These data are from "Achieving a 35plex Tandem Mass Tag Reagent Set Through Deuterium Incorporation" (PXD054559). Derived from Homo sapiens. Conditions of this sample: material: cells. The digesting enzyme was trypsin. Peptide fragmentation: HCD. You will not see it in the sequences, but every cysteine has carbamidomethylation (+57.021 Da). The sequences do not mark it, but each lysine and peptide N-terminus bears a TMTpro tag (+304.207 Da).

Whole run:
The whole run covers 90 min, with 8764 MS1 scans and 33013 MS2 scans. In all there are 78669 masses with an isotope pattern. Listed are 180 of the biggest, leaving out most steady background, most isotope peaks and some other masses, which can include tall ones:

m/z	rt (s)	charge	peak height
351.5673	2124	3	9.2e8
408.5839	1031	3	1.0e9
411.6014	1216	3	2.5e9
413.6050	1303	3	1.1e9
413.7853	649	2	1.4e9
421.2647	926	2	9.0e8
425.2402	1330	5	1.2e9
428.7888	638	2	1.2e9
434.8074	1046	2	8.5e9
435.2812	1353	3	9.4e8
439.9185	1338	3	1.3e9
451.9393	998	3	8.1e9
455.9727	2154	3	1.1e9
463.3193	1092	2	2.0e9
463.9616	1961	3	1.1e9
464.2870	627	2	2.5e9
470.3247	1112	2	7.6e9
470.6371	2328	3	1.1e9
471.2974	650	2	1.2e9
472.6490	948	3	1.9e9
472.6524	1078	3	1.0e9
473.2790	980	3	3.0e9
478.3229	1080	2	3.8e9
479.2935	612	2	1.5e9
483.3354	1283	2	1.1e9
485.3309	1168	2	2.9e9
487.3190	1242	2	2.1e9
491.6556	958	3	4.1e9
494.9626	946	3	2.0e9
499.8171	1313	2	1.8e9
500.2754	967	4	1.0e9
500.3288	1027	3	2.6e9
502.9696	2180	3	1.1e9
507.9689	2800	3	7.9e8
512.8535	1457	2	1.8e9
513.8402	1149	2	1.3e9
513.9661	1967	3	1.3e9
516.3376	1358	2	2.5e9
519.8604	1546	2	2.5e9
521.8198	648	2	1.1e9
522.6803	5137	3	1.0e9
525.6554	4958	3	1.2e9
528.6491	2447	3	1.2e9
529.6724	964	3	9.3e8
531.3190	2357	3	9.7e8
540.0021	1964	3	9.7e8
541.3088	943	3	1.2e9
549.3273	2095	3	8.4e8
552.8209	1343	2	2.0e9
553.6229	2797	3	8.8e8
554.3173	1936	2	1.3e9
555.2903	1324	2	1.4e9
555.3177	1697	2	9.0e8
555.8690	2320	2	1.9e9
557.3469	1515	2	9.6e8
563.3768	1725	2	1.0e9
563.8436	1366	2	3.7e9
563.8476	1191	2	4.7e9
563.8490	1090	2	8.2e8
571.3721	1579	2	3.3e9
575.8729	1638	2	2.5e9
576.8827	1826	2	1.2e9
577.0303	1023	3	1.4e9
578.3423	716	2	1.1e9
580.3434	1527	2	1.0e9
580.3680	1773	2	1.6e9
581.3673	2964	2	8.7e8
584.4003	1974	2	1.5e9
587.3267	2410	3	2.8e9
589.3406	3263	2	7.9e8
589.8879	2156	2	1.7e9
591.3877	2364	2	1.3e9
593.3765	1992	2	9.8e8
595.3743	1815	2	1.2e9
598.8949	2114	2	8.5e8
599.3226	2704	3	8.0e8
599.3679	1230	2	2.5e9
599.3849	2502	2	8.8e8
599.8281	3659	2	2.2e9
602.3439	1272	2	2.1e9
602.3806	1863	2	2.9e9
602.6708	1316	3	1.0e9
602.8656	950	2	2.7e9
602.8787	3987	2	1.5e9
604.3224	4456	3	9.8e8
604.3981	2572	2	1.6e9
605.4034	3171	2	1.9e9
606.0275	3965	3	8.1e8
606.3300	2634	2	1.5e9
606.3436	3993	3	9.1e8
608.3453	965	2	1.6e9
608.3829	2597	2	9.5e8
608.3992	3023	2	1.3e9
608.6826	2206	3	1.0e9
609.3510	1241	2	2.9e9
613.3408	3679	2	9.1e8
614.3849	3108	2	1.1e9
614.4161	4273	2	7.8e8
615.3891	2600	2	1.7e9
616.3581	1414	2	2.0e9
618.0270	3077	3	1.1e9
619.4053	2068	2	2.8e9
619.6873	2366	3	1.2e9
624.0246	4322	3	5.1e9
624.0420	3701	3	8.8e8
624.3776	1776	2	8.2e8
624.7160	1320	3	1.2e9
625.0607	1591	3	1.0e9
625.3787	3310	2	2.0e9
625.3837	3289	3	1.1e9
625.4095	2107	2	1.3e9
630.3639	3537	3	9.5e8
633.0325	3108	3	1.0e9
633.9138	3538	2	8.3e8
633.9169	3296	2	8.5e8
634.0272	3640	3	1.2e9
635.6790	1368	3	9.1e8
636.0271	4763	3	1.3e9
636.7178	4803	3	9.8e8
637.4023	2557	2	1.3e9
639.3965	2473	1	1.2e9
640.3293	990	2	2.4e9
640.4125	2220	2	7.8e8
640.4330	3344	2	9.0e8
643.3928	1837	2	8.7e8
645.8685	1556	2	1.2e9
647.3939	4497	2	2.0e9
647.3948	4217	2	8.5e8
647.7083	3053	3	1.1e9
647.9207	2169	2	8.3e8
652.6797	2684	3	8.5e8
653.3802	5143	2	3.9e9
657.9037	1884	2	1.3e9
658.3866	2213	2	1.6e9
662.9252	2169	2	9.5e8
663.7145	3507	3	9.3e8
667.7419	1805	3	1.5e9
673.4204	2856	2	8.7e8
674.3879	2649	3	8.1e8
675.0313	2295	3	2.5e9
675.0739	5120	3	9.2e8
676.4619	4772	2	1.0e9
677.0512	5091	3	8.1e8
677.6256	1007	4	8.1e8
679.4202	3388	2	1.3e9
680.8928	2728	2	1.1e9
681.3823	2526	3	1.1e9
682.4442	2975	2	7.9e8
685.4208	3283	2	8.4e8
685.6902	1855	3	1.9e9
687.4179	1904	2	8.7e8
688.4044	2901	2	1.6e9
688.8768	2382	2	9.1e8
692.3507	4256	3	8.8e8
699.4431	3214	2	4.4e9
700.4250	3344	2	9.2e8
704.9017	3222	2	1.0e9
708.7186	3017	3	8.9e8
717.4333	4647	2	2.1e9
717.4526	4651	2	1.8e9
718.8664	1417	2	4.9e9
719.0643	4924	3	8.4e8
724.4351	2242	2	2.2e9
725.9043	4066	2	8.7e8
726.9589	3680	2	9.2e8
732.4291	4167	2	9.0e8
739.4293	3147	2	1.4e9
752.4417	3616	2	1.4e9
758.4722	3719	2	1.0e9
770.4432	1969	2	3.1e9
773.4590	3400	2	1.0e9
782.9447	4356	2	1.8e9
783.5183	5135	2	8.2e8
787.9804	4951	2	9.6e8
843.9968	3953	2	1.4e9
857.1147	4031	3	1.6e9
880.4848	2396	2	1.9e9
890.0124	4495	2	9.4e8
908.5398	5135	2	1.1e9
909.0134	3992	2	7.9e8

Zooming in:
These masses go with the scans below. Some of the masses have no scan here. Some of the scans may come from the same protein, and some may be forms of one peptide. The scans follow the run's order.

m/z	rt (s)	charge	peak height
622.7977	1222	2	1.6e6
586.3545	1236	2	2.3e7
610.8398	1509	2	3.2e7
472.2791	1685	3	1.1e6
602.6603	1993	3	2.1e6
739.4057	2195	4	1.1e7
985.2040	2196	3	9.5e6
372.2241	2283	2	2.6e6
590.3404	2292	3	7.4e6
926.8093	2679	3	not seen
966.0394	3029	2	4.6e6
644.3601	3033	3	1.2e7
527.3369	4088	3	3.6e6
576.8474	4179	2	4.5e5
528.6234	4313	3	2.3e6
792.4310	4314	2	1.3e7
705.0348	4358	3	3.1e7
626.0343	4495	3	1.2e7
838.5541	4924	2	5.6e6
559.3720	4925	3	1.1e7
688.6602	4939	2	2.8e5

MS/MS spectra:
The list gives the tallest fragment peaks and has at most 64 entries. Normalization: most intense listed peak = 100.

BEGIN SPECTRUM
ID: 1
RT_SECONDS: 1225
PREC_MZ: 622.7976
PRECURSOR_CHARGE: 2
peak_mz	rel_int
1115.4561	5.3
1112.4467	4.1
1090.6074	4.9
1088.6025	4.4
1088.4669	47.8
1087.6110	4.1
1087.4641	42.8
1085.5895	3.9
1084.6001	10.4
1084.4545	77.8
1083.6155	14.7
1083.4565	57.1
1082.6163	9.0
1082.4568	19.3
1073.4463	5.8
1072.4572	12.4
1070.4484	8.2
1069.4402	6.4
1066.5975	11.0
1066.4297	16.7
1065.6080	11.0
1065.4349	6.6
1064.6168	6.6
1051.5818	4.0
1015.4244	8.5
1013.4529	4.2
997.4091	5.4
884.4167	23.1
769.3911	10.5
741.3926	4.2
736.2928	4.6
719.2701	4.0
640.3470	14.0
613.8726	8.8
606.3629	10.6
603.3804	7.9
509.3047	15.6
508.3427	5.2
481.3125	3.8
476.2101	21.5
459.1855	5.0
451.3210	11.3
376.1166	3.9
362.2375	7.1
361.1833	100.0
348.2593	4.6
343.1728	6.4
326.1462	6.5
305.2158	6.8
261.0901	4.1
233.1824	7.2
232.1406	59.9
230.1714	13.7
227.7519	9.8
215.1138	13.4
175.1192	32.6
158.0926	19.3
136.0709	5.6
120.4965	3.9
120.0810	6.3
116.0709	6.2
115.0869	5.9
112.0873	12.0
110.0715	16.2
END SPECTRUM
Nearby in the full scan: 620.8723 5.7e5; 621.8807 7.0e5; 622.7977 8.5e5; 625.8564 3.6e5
Matched peaks:
112.0873  Imm-R-NH3
120.0810  Imm-F
158.0926  y1-NH3
175.1192  y1
215.1138  y2-NH3
232.1406  y2
305.2158  tag ion
343.1728  y3-H2O
361.1833  y3
362.2375  b1
376.1166  int(MED)
459.1855  y4-NH3
476.2101  y4
481.3125  a2
509.3047  b2
640.3470  b3
719.2701  y6-NH3
736.2928  y6
741.3926  a4
769.3911  b4
884.4167  b5
1013.4529  b6
Leading candidate: GFMEDEGR, 0.99
Source protein: General transcription factor 3C polypeptide 1 (GTF3C1, Q12789)

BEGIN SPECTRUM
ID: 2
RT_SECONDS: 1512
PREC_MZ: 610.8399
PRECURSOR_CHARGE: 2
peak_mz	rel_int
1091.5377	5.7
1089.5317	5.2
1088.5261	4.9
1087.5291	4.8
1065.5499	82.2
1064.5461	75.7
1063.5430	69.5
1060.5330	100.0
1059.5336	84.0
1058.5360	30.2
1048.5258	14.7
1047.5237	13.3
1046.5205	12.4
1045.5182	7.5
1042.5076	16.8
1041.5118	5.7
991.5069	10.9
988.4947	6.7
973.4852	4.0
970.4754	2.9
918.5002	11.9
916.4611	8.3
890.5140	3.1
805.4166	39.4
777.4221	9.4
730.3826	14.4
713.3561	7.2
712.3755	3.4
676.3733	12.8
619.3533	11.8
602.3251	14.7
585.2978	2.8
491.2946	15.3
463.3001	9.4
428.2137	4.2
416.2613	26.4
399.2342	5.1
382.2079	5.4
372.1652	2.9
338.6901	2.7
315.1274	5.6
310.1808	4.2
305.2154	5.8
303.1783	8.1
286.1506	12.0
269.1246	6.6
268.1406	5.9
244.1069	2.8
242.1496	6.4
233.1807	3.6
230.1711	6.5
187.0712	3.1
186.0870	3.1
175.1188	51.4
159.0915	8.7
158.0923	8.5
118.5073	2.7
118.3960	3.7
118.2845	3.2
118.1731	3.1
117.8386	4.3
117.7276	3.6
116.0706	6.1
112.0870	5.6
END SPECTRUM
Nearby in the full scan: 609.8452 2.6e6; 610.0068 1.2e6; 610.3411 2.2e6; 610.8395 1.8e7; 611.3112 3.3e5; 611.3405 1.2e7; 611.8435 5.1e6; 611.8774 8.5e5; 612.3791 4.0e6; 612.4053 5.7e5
Matched peaks:
112.0870  Imm-R-NH3
158.0923  y1-NH3
159.0915  Imm-W
175.1188  y1
286.1506  y2-NH3
303.1783  y2
305.2154  tag ion
315.1274  int(QGE)
399.2342  y3-NH3
416.2613  y3
428.2137  int(QGEL)
463.3001  a1
491.2946  b1
585.2978  y5-NH3
602.3251  y5
619.3533  b2
676.3733  b3
712.3755  y6-H2O
713.3561  y6-NH3
730.3826  y6
777.4221  a4
805.4166  b4
918.5002  b5
Leading candidate: WQGELQR, 0.99
Source protein: General transcription factor 3C polypeptide 1 (GTF3C1, Q12789)

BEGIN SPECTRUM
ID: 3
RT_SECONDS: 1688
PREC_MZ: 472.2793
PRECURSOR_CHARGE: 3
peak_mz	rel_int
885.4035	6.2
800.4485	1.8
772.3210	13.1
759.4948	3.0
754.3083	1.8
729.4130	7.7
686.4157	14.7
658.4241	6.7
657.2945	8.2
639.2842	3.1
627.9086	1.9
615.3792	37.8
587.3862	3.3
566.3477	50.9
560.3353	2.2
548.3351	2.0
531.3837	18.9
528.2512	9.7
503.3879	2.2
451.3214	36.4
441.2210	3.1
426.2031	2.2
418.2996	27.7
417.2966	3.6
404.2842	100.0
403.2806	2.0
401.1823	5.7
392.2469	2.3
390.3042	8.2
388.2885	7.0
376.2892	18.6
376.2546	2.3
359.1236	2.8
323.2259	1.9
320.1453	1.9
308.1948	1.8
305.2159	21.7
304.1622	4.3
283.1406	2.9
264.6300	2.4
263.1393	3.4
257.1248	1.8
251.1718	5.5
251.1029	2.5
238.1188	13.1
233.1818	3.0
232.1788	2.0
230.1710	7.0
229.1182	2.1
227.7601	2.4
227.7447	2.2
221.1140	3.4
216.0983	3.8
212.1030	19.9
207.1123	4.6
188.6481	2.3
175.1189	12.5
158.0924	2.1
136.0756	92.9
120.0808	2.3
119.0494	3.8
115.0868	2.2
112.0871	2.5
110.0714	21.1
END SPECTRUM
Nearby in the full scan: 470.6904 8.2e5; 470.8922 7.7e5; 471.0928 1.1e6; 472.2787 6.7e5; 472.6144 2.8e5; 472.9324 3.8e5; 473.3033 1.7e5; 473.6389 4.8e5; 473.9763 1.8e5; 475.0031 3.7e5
Matched peaks:
136.0756  Imm-Y
212.1030  int(PN)
283.1406  int(PNA)
305.2159  tag ion
376.2892  a1
404.2842  b1
451.3214  y1
548.3351  y2-H2O
566.3477  y2
587.3862  a3
615.3792  b3
658.4241  a4
686.4157  b4
729.4130  y3
800.4485  y4
Leading candidate: VPNAYDK, 0.98
Source protein: Adapter molecule crk (CRK, P46108)

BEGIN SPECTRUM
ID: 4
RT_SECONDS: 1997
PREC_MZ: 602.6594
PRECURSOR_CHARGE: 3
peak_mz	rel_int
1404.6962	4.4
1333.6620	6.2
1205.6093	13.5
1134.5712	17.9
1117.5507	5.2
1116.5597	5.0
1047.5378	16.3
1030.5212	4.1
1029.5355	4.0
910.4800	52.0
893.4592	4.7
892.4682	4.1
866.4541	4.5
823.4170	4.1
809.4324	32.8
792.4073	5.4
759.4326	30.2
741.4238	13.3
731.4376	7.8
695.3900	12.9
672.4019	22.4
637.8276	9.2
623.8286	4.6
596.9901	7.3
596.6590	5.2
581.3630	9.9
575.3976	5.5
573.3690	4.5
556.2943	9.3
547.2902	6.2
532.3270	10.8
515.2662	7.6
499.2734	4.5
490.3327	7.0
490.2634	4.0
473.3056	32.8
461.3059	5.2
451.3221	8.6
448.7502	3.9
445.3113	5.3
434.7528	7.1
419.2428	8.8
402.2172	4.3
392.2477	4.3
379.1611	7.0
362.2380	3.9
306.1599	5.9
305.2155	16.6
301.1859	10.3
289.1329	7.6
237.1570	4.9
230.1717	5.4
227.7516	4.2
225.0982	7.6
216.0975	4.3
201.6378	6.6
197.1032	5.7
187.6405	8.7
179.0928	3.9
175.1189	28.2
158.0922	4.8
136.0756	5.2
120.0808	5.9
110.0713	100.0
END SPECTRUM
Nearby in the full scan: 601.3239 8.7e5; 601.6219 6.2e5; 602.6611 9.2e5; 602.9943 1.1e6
Matched peaks:
110.0713  Imm-H
136.0756  Imm-Y
158.0922  y1-NH3
175.1189  y1
197.1032  int(SH-CO)
216.0975  int(TN)
225.0982  int(SH)
289.1329  y2-NH3
305.2155  tag ion
306.1599  y2
379.1611  int(TNY)
402.2172  y3-NH3
419.2428  y3
445.3113  a2
448.7502  b6²⁺
473.3056  b2
490.2634  b7-H2O²⁺
499.2734  b7²⁺
515.2662  y8-H2O²⁺
532.3270  y4
547.2902  b8-H2O²⁺
556.2943  b8²⁺
573.3690  a3
596.6590  prec-H2O³⁺
596.9901  prec-NH3³⁺
637.8276  b9²⁺
672.4019  b4
695.3900  y5
731.4376  a5
741.4238  b5-H2O
759.4326  b5
792.4073  y6-NH3
809.4324  y6
892.4682  y7-H2O
893.4592  y7-NH3
910.4800  y7
1029.5355  y8-H2O
1030.5212  y8-NH3
1047.5378  y8
1116.5597  y9-H2O
1117.5507  y9-NH3
1134.5712  y9
1205.6093  y10
1333.6620  y11
1404.6962  y12
Leading candidate: PAQASHTNYLLMR, 0.99
Source protein: General transcription factor 3C polypeptide 1 (GTF3C1, Q12789)

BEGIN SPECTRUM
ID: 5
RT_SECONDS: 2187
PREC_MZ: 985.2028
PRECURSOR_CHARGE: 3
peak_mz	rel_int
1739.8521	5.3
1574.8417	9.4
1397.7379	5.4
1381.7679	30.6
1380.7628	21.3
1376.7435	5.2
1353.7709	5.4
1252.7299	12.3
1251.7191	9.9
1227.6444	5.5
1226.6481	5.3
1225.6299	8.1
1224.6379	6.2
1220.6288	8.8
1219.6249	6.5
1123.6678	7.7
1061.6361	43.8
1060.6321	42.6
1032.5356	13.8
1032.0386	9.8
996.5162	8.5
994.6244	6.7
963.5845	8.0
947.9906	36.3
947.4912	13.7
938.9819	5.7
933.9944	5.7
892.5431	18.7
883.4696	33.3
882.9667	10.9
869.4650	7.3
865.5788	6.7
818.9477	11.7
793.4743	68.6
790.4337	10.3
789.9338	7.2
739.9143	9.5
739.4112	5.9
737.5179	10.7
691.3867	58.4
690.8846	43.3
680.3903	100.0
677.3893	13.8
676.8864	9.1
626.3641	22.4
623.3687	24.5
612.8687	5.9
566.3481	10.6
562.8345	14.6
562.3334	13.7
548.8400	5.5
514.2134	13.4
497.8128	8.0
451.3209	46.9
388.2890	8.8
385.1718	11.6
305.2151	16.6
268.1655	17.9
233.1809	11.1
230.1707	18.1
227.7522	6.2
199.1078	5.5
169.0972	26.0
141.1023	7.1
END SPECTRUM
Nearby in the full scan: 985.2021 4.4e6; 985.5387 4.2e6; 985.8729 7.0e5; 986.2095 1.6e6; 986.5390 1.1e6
Matched peaks:
141.1023  int(PA-CO)
169.0972  int(PA)
199.1078  int(PT)
268.1655  int(PAV)
305.2151  tag ion
385.1718  int(EPTG)
451.3209  y1
497.8128  b3²⁺
514.2134  int(PTGEE)
562.3334  b4²⁺
562.8345  b4²⁺ 13C
566.3481  y2
623.3687  y3
626.3641  b5²⁺
680.3903  y4
690.8846  b6²⁺
691.3867  b6²⁺ 13C
737.5179  b1
739.4112  b7²⁺
739.9143  b7²⁺ 13C
789.9338  b8²⁺
790.4337  b8²⁺ 13C
793.4743  y5
865.5788  b2
882.9667  b10²⁺
892.5431  y6
938.9819  b11-NH3²⁺
947.4912  b11²⁺
963.5845  y7
994.6244  b3
1060.6321  y8
1061.6361  y8 13C
1123.6678  b4
1251.7191  b5
1252.7299  b5 13C
1380.7628  b6
1381.7679  b6 13C
Leading candidate: KQEEQEPTGEEPAVLGGDK, 0.99
Source protein: DNA oxidative demethylase ALKBH2 (ALKBH2, Q6NS38)

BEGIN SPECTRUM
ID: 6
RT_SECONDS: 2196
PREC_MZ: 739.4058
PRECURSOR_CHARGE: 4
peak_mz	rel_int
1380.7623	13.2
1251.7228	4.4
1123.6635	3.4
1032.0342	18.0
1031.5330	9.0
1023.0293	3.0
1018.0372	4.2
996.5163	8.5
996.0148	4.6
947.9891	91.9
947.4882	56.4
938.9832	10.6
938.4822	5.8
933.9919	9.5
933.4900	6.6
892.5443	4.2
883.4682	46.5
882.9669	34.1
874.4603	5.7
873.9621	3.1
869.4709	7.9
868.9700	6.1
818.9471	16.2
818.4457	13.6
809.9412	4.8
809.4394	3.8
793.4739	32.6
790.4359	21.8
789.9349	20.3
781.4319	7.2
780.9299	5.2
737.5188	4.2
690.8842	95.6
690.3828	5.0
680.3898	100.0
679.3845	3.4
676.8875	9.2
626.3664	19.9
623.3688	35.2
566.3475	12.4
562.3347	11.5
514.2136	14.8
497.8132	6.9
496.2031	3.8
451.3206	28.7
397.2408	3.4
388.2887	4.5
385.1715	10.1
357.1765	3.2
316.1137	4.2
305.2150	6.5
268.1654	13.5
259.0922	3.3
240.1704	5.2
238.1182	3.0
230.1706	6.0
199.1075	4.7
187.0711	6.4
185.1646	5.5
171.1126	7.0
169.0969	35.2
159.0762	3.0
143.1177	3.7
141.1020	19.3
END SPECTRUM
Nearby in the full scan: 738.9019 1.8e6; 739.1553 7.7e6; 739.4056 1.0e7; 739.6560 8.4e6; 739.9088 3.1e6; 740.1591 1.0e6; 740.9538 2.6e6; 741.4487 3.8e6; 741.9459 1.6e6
Matched peaks:
141.1020  int(PA-CO)
143.1177  int(AV-CO)
159.0762  int(TG)
169.0969  int(PA)
171.1126  int(AV)
187.0711  int(GE)
199.1075  int(PT)
259.0922  int(EE)
268.1654  int(PAV)
305.2150  tag ion
316.1137  int(GEE)
385.1715  int(EPTG)
397.2408  y5²⁺
451.3206  y1
497.8132  b3²⁺
514.2136  int(PTGEE)
562.3347  b4²⁺
566.3475  y2
623.3688  y3
626.3664  b5²⁺
680.3898  y4
690.8842  b6²⁺
737.5188  b1
780.9299  b8-H2O²⁺
781.4319  b8-H2O²⁺ 13C
789.9349  b8²⁺
790.4359  b8²⁺ 13C
793.4739  y5
809.4394  b9-H2O²⁺
809.9412  b9-H2O²⁺ 13C
818.4457  b9²⁺
818.9471  b9²⁺ 13C
873.9621  b10-H2O²⁺
874.4603  b10-NH3²⁺
882.9669  b10²⁺
883.4682  b10²⁺ 13C
892.5443  y6
938.4822  b11-H2O²⁺
938.9832  b11-NH3²⁺
947.4882  b11²⁺
947.9891  b11²⁺ 13C
996.0148  b12²⁺
996.5163  b12²⁺ 13C
1023.0293  b13-NH3²⁺
1031.5330  b13²⁺
1032.0342  b13²⁺ 13C
1123.6635  b4
1251.7228  b5
1380.7623  b6
Leading candidate: KQEEQEPTGEEPAVLGGDK picked at isotope +1, 0.99
Source protein: DNA oxidative demethylase ALKBH2 (ALKBH2, Q6NS38)

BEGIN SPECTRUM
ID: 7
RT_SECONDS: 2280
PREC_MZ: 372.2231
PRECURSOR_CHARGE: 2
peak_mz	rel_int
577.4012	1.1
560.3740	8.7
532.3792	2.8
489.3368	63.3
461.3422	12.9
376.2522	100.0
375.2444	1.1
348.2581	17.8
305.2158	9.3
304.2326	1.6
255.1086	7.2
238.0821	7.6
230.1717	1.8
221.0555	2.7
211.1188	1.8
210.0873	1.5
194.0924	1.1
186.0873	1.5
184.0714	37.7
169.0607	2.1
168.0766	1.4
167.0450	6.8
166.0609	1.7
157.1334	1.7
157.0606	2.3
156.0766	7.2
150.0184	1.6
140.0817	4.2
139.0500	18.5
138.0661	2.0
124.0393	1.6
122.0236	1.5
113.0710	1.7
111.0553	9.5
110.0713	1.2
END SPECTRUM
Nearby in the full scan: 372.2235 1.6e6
Matched peaks: none made
Leading candidate: unknown

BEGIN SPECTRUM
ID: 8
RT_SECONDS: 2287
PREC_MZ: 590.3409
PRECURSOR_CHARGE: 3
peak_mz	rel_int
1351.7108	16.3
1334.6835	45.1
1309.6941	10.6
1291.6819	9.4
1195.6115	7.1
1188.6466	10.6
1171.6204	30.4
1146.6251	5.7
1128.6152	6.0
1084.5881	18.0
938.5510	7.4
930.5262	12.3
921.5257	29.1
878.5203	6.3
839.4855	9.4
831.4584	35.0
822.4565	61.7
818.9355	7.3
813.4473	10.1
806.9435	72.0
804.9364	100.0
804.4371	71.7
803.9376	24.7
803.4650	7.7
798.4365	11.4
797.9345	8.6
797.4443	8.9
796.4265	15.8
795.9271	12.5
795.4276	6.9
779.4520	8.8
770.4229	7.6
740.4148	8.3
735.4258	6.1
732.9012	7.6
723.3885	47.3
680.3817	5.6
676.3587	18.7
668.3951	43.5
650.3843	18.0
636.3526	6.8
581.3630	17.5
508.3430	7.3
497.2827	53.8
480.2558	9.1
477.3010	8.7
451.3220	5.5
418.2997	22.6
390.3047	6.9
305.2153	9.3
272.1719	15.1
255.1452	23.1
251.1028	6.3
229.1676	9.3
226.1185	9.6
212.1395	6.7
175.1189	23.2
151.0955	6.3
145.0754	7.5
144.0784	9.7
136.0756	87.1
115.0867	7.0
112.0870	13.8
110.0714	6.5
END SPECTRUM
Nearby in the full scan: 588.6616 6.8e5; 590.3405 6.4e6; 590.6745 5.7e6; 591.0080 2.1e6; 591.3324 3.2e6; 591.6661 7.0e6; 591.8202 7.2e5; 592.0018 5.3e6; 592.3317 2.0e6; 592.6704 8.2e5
Matched peaks:
112.0870  Imm-R-NH3
136.0756  Imm-Y
175.1189  y1
226.1185  int(PQ)
251.1028  int(YS)
255.1452  y2-NH3
272.1719  y2
305.2153  tag ion
390.3047  a1
418.2997  b1
480.2558  y4-NH3
497.2827  y4
581.3630  b2
636.3526  y5-NH3
650.3843  b3-H2O
668.3951  b3
676.3587  y11²⁺
723.3885  y6-NH3
740.4148  y6
803.4650  a4
813.4473  b4-H2O
822.4565  y7-NH3
831.4584  b4
839.4855  y7
921.5257  y8-NH3
930.5262  b5
938.5510  y8
1084.5881  y9-NH3
1171.6204  y10-NH3
1188.6466  y10
1334.6835  y11-NH3
1351.7108  y11
Leading candidate: IYSYVVSRPQPR, 0.99
Source protein: FAS-associated factor 2 (FAF2, Q96CS3)

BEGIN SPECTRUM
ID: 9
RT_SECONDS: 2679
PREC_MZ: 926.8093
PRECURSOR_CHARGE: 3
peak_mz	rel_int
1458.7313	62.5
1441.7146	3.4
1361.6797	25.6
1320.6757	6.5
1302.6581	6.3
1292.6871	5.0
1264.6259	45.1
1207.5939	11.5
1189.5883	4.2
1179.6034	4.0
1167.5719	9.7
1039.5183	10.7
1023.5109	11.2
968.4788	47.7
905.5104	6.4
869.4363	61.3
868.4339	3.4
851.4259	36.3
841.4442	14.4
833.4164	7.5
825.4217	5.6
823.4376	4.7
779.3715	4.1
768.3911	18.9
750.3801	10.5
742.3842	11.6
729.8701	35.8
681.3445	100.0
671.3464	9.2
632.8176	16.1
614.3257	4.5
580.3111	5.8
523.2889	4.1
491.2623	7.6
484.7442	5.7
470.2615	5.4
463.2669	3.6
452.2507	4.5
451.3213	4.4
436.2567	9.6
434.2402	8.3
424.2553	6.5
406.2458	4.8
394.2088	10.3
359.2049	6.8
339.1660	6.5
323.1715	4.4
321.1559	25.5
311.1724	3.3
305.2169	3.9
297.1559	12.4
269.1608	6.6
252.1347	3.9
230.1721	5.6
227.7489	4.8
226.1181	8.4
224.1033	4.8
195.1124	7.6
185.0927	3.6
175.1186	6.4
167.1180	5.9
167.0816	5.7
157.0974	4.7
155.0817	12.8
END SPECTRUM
Matched peaks:
155.0817  int(PG)
157.0974  int(PS-CO)
167.0816  int(PS-H2O)
167.1180  int(PP-CO)
175.1186  y1
185.0927  int(PS)
195.1124  int(PP)
226.1181  int(PGA)
252.1347  int(PGP)
297.1559  int(PGAA)
305.2169  tag ion
323.1715  int(PPGA)
339.1660  int(PGPS)
359.2049  y3
394.2088  int(PPGAA)
436.2567  b1
452.2507  int(PGPSL)
484.7442  y10²⁺
491.2623  int(PPPGAA)
523.2889  b2
580.3111  b3
614.3257  y6
632.8176  y14²⁺
671.3464  y7
729.8701  y16²⁺
742.3842  y8
750.3801  b5-H2O
768.3911  b5
841.4442  a6
851.4259  b6-H2O
869.4363  b6
968.4788  y10
1023.5109  b8
1039.5183  y11
1167.5719  y13
1179.6034  a10
1189.5883  b10-H2O
1207.5939  b10
1264.6259  y14
1292.6871  a11
1302.6581  b11-H2O
1320.6757  b11
1361.6797  y15
1441.7146  y16-NH3
1458.7313  y16
Leading candidate: MSGTSTPGPSLPPPGAAPEAGPSAPSR, 0.99
Source protein: Triple functional domain protein (TRIO, O75962)

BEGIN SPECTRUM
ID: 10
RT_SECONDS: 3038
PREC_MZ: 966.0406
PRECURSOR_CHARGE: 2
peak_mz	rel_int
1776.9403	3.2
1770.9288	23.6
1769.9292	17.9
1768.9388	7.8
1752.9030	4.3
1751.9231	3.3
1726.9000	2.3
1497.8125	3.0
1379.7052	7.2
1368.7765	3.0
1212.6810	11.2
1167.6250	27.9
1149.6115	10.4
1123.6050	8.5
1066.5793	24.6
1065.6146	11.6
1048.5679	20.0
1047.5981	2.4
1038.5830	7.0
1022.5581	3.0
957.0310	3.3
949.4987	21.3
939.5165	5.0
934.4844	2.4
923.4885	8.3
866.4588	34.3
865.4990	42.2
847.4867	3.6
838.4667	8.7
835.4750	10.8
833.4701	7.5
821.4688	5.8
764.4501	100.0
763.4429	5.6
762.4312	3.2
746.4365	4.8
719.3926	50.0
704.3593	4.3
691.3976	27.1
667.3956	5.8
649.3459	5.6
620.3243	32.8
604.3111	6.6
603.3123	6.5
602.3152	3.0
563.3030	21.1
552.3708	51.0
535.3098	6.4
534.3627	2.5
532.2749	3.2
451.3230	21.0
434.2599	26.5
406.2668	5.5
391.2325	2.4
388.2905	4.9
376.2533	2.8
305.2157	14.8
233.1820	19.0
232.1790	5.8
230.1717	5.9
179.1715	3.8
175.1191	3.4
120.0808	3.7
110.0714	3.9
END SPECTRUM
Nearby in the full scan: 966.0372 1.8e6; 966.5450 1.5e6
Matched peaks:
120.0808  Imm-F
305.2157  tag ion
406.2668  a1
434.2599  b1
451.3230  y1
534.3627  y2-H2O
535.3098  a2
552.3708  y2
563.3030  b2
602.3152  b3-H2O
620.3243  b3
667.3956  y3
691.3976  a4
719.3926  b4
746.4365  y4-H2O
764.4501  y4
838.4667  a5
847.4867  y5-H2O
865.4990  y5
866.4588  b5
949.4987  b6-H2O
957.0310  prec-H2O²⁺
1038.5830  a7
1047.5981  y7-H2O
1048.5679  b7-H2O
1065.6146  y7
1066.5793  b7
1149.6115  b8-H2O
1167.6250  b8
1212.6810  y8
1368.7765  y10
1379.7052  b10
1497.8125  y11
Leading candidate: EEGVFTVTPDTK, 0.99
Source protein: CUB domain-containing protein 1 (CDCP1, Q9H5V8)

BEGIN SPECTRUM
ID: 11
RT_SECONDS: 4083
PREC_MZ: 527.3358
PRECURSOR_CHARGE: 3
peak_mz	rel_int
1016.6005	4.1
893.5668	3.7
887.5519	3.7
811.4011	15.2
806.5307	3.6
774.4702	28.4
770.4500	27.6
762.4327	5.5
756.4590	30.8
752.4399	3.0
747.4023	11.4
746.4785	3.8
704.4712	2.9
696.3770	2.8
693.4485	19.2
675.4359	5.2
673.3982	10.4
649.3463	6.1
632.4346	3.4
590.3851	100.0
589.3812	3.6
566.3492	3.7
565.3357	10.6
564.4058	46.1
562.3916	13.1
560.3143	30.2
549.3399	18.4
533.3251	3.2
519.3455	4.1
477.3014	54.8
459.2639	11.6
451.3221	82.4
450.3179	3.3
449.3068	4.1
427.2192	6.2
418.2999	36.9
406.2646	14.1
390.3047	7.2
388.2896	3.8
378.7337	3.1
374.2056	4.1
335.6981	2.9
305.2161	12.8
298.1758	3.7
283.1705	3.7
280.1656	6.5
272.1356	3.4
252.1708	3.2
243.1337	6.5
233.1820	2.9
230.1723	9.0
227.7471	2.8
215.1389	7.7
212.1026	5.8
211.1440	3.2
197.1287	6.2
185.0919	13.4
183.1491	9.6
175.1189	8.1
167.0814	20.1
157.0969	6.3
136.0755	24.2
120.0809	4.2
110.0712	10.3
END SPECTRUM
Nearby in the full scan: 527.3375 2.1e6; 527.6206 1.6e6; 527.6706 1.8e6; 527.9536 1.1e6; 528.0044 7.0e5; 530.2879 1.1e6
Matched peaks:
157.0969  int(PS-CO)
167.0814  int(PS-H2O)
183.1491  int(LP-CO)
185.0919  int(PS)
211.1440  int(LP)
215.1389  int(LE-CO)
243.1337  int(LE)
280.1656  int(LPS-H2O)
298.1758  int(LPS)
305.2161  tag ion
406.2646  b1
427.2192  int(PSLE)
449.3068  a2
451.3221  y1
477.3014  b2
562.3916  a3
564.4058  y2
590.3851  b3
675.4359  y3-H2O
693.4485  y3
746.4785  a5
756.4590  b5-H2O
774.4702  b5
806.5307  y4
887.5519  b6
893.5668  y5
1016.6005  b7
Leading candidate: TALPSLELK, 0.99
Source protein: ATP synthase subunit s, mitochondrial (DMAC2L, Q99766)

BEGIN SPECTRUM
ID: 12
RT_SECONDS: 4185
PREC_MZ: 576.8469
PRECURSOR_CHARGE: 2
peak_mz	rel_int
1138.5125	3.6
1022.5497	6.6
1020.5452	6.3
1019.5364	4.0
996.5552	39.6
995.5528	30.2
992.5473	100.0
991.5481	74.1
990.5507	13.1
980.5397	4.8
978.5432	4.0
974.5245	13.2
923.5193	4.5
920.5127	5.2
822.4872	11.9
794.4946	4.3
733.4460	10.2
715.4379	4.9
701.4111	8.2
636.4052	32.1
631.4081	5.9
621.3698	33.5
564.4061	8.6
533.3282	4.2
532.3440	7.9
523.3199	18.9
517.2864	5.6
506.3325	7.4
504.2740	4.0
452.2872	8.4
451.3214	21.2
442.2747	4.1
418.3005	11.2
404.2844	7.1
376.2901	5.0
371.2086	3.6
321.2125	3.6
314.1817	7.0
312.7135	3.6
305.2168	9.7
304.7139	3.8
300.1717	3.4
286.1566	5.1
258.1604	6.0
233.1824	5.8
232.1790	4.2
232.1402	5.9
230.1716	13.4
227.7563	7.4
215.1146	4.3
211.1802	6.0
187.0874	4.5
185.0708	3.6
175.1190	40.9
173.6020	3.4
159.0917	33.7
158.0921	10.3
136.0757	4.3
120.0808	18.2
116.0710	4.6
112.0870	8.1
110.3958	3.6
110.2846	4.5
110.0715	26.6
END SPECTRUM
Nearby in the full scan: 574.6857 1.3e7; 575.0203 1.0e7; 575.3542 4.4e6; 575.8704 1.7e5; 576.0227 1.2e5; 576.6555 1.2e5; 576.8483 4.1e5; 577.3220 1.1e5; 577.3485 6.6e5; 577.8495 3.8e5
Matched peaks:
112.0870  Imm-R-NH3
120.0808  Imm-F
158.0921  y1-NH3
159.0917  Imm-W
175.1190  y1
215.1146  y2-NH3
232.1402  y2
305.2168  tag ion
314.1817  y3-NH3
371.2086  int(ALW)
452.2872  b1
517.2864  y4
523.3199  b2
636.4052  b3
701.4111  y6
794.4946  a4
822.4872  b4
Leading candidate: FALWVGR, 0.95
Source protein: Triple functional domain protein (TRIO, O75962)

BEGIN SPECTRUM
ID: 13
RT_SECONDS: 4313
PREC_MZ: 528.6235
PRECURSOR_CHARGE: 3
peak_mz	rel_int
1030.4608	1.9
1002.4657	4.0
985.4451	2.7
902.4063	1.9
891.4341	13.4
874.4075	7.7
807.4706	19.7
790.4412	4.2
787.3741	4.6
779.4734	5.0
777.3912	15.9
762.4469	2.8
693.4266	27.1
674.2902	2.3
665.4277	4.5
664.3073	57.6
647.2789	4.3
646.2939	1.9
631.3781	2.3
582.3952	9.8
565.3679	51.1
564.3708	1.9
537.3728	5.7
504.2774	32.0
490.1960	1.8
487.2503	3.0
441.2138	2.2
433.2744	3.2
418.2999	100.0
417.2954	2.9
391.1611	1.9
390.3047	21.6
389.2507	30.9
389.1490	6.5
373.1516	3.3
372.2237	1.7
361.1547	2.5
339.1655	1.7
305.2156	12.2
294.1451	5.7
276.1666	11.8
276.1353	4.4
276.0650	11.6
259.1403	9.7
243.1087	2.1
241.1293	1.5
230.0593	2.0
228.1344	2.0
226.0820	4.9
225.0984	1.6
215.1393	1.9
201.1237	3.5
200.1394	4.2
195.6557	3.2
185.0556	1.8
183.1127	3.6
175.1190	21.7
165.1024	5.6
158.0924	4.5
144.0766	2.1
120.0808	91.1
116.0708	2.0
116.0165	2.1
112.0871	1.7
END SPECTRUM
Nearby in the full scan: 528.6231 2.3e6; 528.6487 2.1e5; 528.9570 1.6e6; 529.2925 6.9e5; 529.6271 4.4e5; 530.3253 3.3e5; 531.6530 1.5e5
Matched peaks:
112.0871  Imm-R-NH3
120.0808  Imm-F
158.0924  y1-NH3
175.1190  y1
200.1394  int(NL-CO)
215.1393  int(IT)
228.1344  int(NL)
243.1087  int(QN)
259.1403  y2-NH3
276.0650  int(CD)
276.1353  int(FQ)
276.1666  y2
305.2156  tag ion
372.2237  y3-NH3
389.1490  int(LCD)
389.2507  y3
390.3047  a1
418.2999  b1
487.2503  y4-NH3
490.1960  int(CDIT)
504.2774  y4
537.3728  a2
565.3679  b2
646.2939  y5-H2O
647.2789  y5-NH3
664.3073  y5
665.4277  a3
693.4266  b3
777.3912  y6
779.4734  a4
790.4412  b4-NH3
807.4706  b4
874.4075  y7-NH3
891.4341  y7
1002.4657  y8-NH3
Leading candidate: IFQNLCDITR, 0.99
Source protein: Fanconi anemia group I protein (FANCI, Q9NVI1)

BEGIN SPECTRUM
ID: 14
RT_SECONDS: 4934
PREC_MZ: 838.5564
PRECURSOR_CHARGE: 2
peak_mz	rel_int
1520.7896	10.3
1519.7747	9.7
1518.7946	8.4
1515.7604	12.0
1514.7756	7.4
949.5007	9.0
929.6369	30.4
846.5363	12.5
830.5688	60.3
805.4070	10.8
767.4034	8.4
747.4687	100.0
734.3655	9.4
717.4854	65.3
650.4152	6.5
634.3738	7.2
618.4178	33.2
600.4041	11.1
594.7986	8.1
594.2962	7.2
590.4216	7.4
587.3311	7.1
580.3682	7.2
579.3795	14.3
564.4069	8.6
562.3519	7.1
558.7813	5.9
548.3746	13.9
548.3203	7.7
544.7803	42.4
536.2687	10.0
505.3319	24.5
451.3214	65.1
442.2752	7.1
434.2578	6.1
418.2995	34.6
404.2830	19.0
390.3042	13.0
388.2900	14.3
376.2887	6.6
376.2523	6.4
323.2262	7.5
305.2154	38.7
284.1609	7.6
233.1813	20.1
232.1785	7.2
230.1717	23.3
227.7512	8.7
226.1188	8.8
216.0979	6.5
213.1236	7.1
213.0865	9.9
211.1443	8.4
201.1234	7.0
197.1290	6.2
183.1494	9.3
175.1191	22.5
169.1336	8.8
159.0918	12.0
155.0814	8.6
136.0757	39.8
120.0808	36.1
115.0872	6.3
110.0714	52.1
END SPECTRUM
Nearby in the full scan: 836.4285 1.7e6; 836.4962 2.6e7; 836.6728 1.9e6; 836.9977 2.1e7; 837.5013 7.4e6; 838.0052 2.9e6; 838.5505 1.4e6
Matched peaks:
169.1336  int(VP-CO)
197.1290  int(VP)
201.1234  int(SL)
305.2154  tag ion
390.3042  a1
418.2995  b1
451.3214  y1
505.3319  b2
562.3519  y2-NH3
579.3795  y2
590.4216  a3
600.4041  b3-H2O
618.4178  b3
650.4152  y3
717.4854  b4
747.4687  y4
830.5688  b5
846.5363  y5
929.6369  b6
Leading candidate: LSLVLVPAQK, 0.99
Source protein: CUB domain-containing protein 1 (CDCP1, Q9H5V8)

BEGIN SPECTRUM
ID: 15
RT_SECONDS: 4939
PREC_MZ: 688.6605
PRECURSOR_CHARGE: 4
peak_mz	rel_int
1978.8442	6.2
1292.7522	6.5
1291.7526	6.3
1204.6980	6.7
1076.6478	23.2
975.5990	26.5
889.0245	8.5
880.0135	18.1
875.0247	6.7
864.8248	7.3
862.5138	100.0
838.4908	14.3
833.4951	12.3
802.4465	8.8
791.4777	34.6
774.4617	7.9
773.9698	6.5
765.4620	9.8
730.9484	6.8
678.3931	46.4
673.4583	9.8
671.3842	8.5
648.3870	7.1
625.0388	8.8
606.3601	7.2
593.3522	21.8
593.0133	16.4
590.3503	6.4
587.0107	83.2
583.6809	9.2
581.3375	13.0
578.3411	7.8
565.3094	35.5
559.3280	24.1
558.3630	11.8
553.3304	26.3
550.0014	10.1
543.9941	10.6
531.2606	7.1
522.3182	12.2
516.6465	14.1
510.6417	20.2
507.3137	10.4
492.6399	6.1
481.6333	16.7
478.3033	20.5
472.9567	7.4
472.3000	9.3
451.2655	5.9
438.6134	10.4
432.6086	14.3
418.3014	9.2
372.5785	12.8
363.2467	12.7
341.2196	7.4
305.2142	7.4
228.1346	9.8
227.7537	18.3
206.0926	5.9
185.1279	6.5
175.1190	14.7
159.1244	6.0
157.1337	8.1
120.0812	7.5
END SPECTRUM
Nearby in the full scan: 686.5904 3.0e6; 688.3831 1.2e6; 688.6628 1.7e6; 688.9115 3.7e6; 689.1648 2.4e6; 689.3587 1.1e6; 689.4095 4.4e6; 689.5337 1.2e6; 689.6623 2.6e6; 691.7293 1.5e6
Matched peaks: none made
Leading candidate: no reliable match

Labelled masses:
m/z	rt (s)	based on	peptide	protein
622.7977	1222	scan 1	GFMEDEGR	GTF3C1
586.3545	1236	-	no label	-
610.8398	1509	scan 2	WQGELQR	GTF3C1
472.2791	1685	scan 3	VPNAYDK	CRK
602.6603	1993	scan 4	PAQASHTNYLLMR	GTF3C1
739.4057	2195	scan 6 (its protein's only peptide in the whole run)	KQEEQEPTGEEPAVLGGDK picked at isotope +1	ALKBH2 (rests on one peptide)
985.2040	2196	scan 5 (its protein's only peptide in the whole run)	KQEEQEPTGEEPAVLGGDK	ALKBH2 (rests on one peptide)
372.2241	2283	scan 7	no label	-
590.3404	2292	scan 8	IYSYVVSRPQPR	FAF2
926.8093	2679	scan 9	MSGTSTPGPSLPPPGAAPEAGPSAPSR	TRIO
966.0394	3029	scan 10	EEGVFTVTPDTK	CDCP1
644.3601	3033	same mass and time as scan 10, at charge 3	EEGVFTVTPDTK	CDCP1
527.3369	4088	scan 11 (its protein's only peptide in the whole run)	TALPSLELK	DMAC2L (rests on one peptide)
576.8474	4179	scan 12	FALWVGR	TRIO
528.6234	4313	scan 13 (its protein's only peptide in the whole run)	IFQNLCDITR	FANCI (rests on one peptide)
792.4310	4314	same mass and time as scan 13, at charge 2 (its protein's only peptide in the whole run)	IFQNLCDITR	FANCI (rests on one peptide)
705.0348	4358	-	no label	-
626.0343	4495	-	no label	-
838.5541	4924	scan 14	LSLVLVPAQK	CDCP1
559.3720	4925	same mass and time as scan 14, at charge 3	LSLVLVPAQK	CDCP1
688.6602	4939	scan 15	no label	-

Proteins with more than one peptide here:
- Scans 1, 2 and 4: 3 peptides of General transcription factor 3C polypeptide 1 (GTF3C1, Q12789). These scans cover residues 189-195, 415-422 and 1637-1649 of its 2109 residues.
- Scans 9 and 12: 2 peptides of Triple functional domain protein (TRIO, O75962). These scans cover residues 1555-1561 and 2366-2392 of its 3097 residues.
- Scans 10 and 14: 2 peptides of CUB domain-containing protein 1 (CDCP1, Q9H5V8). These scans cover residues 457-466 and 543-554 of its 836 residues.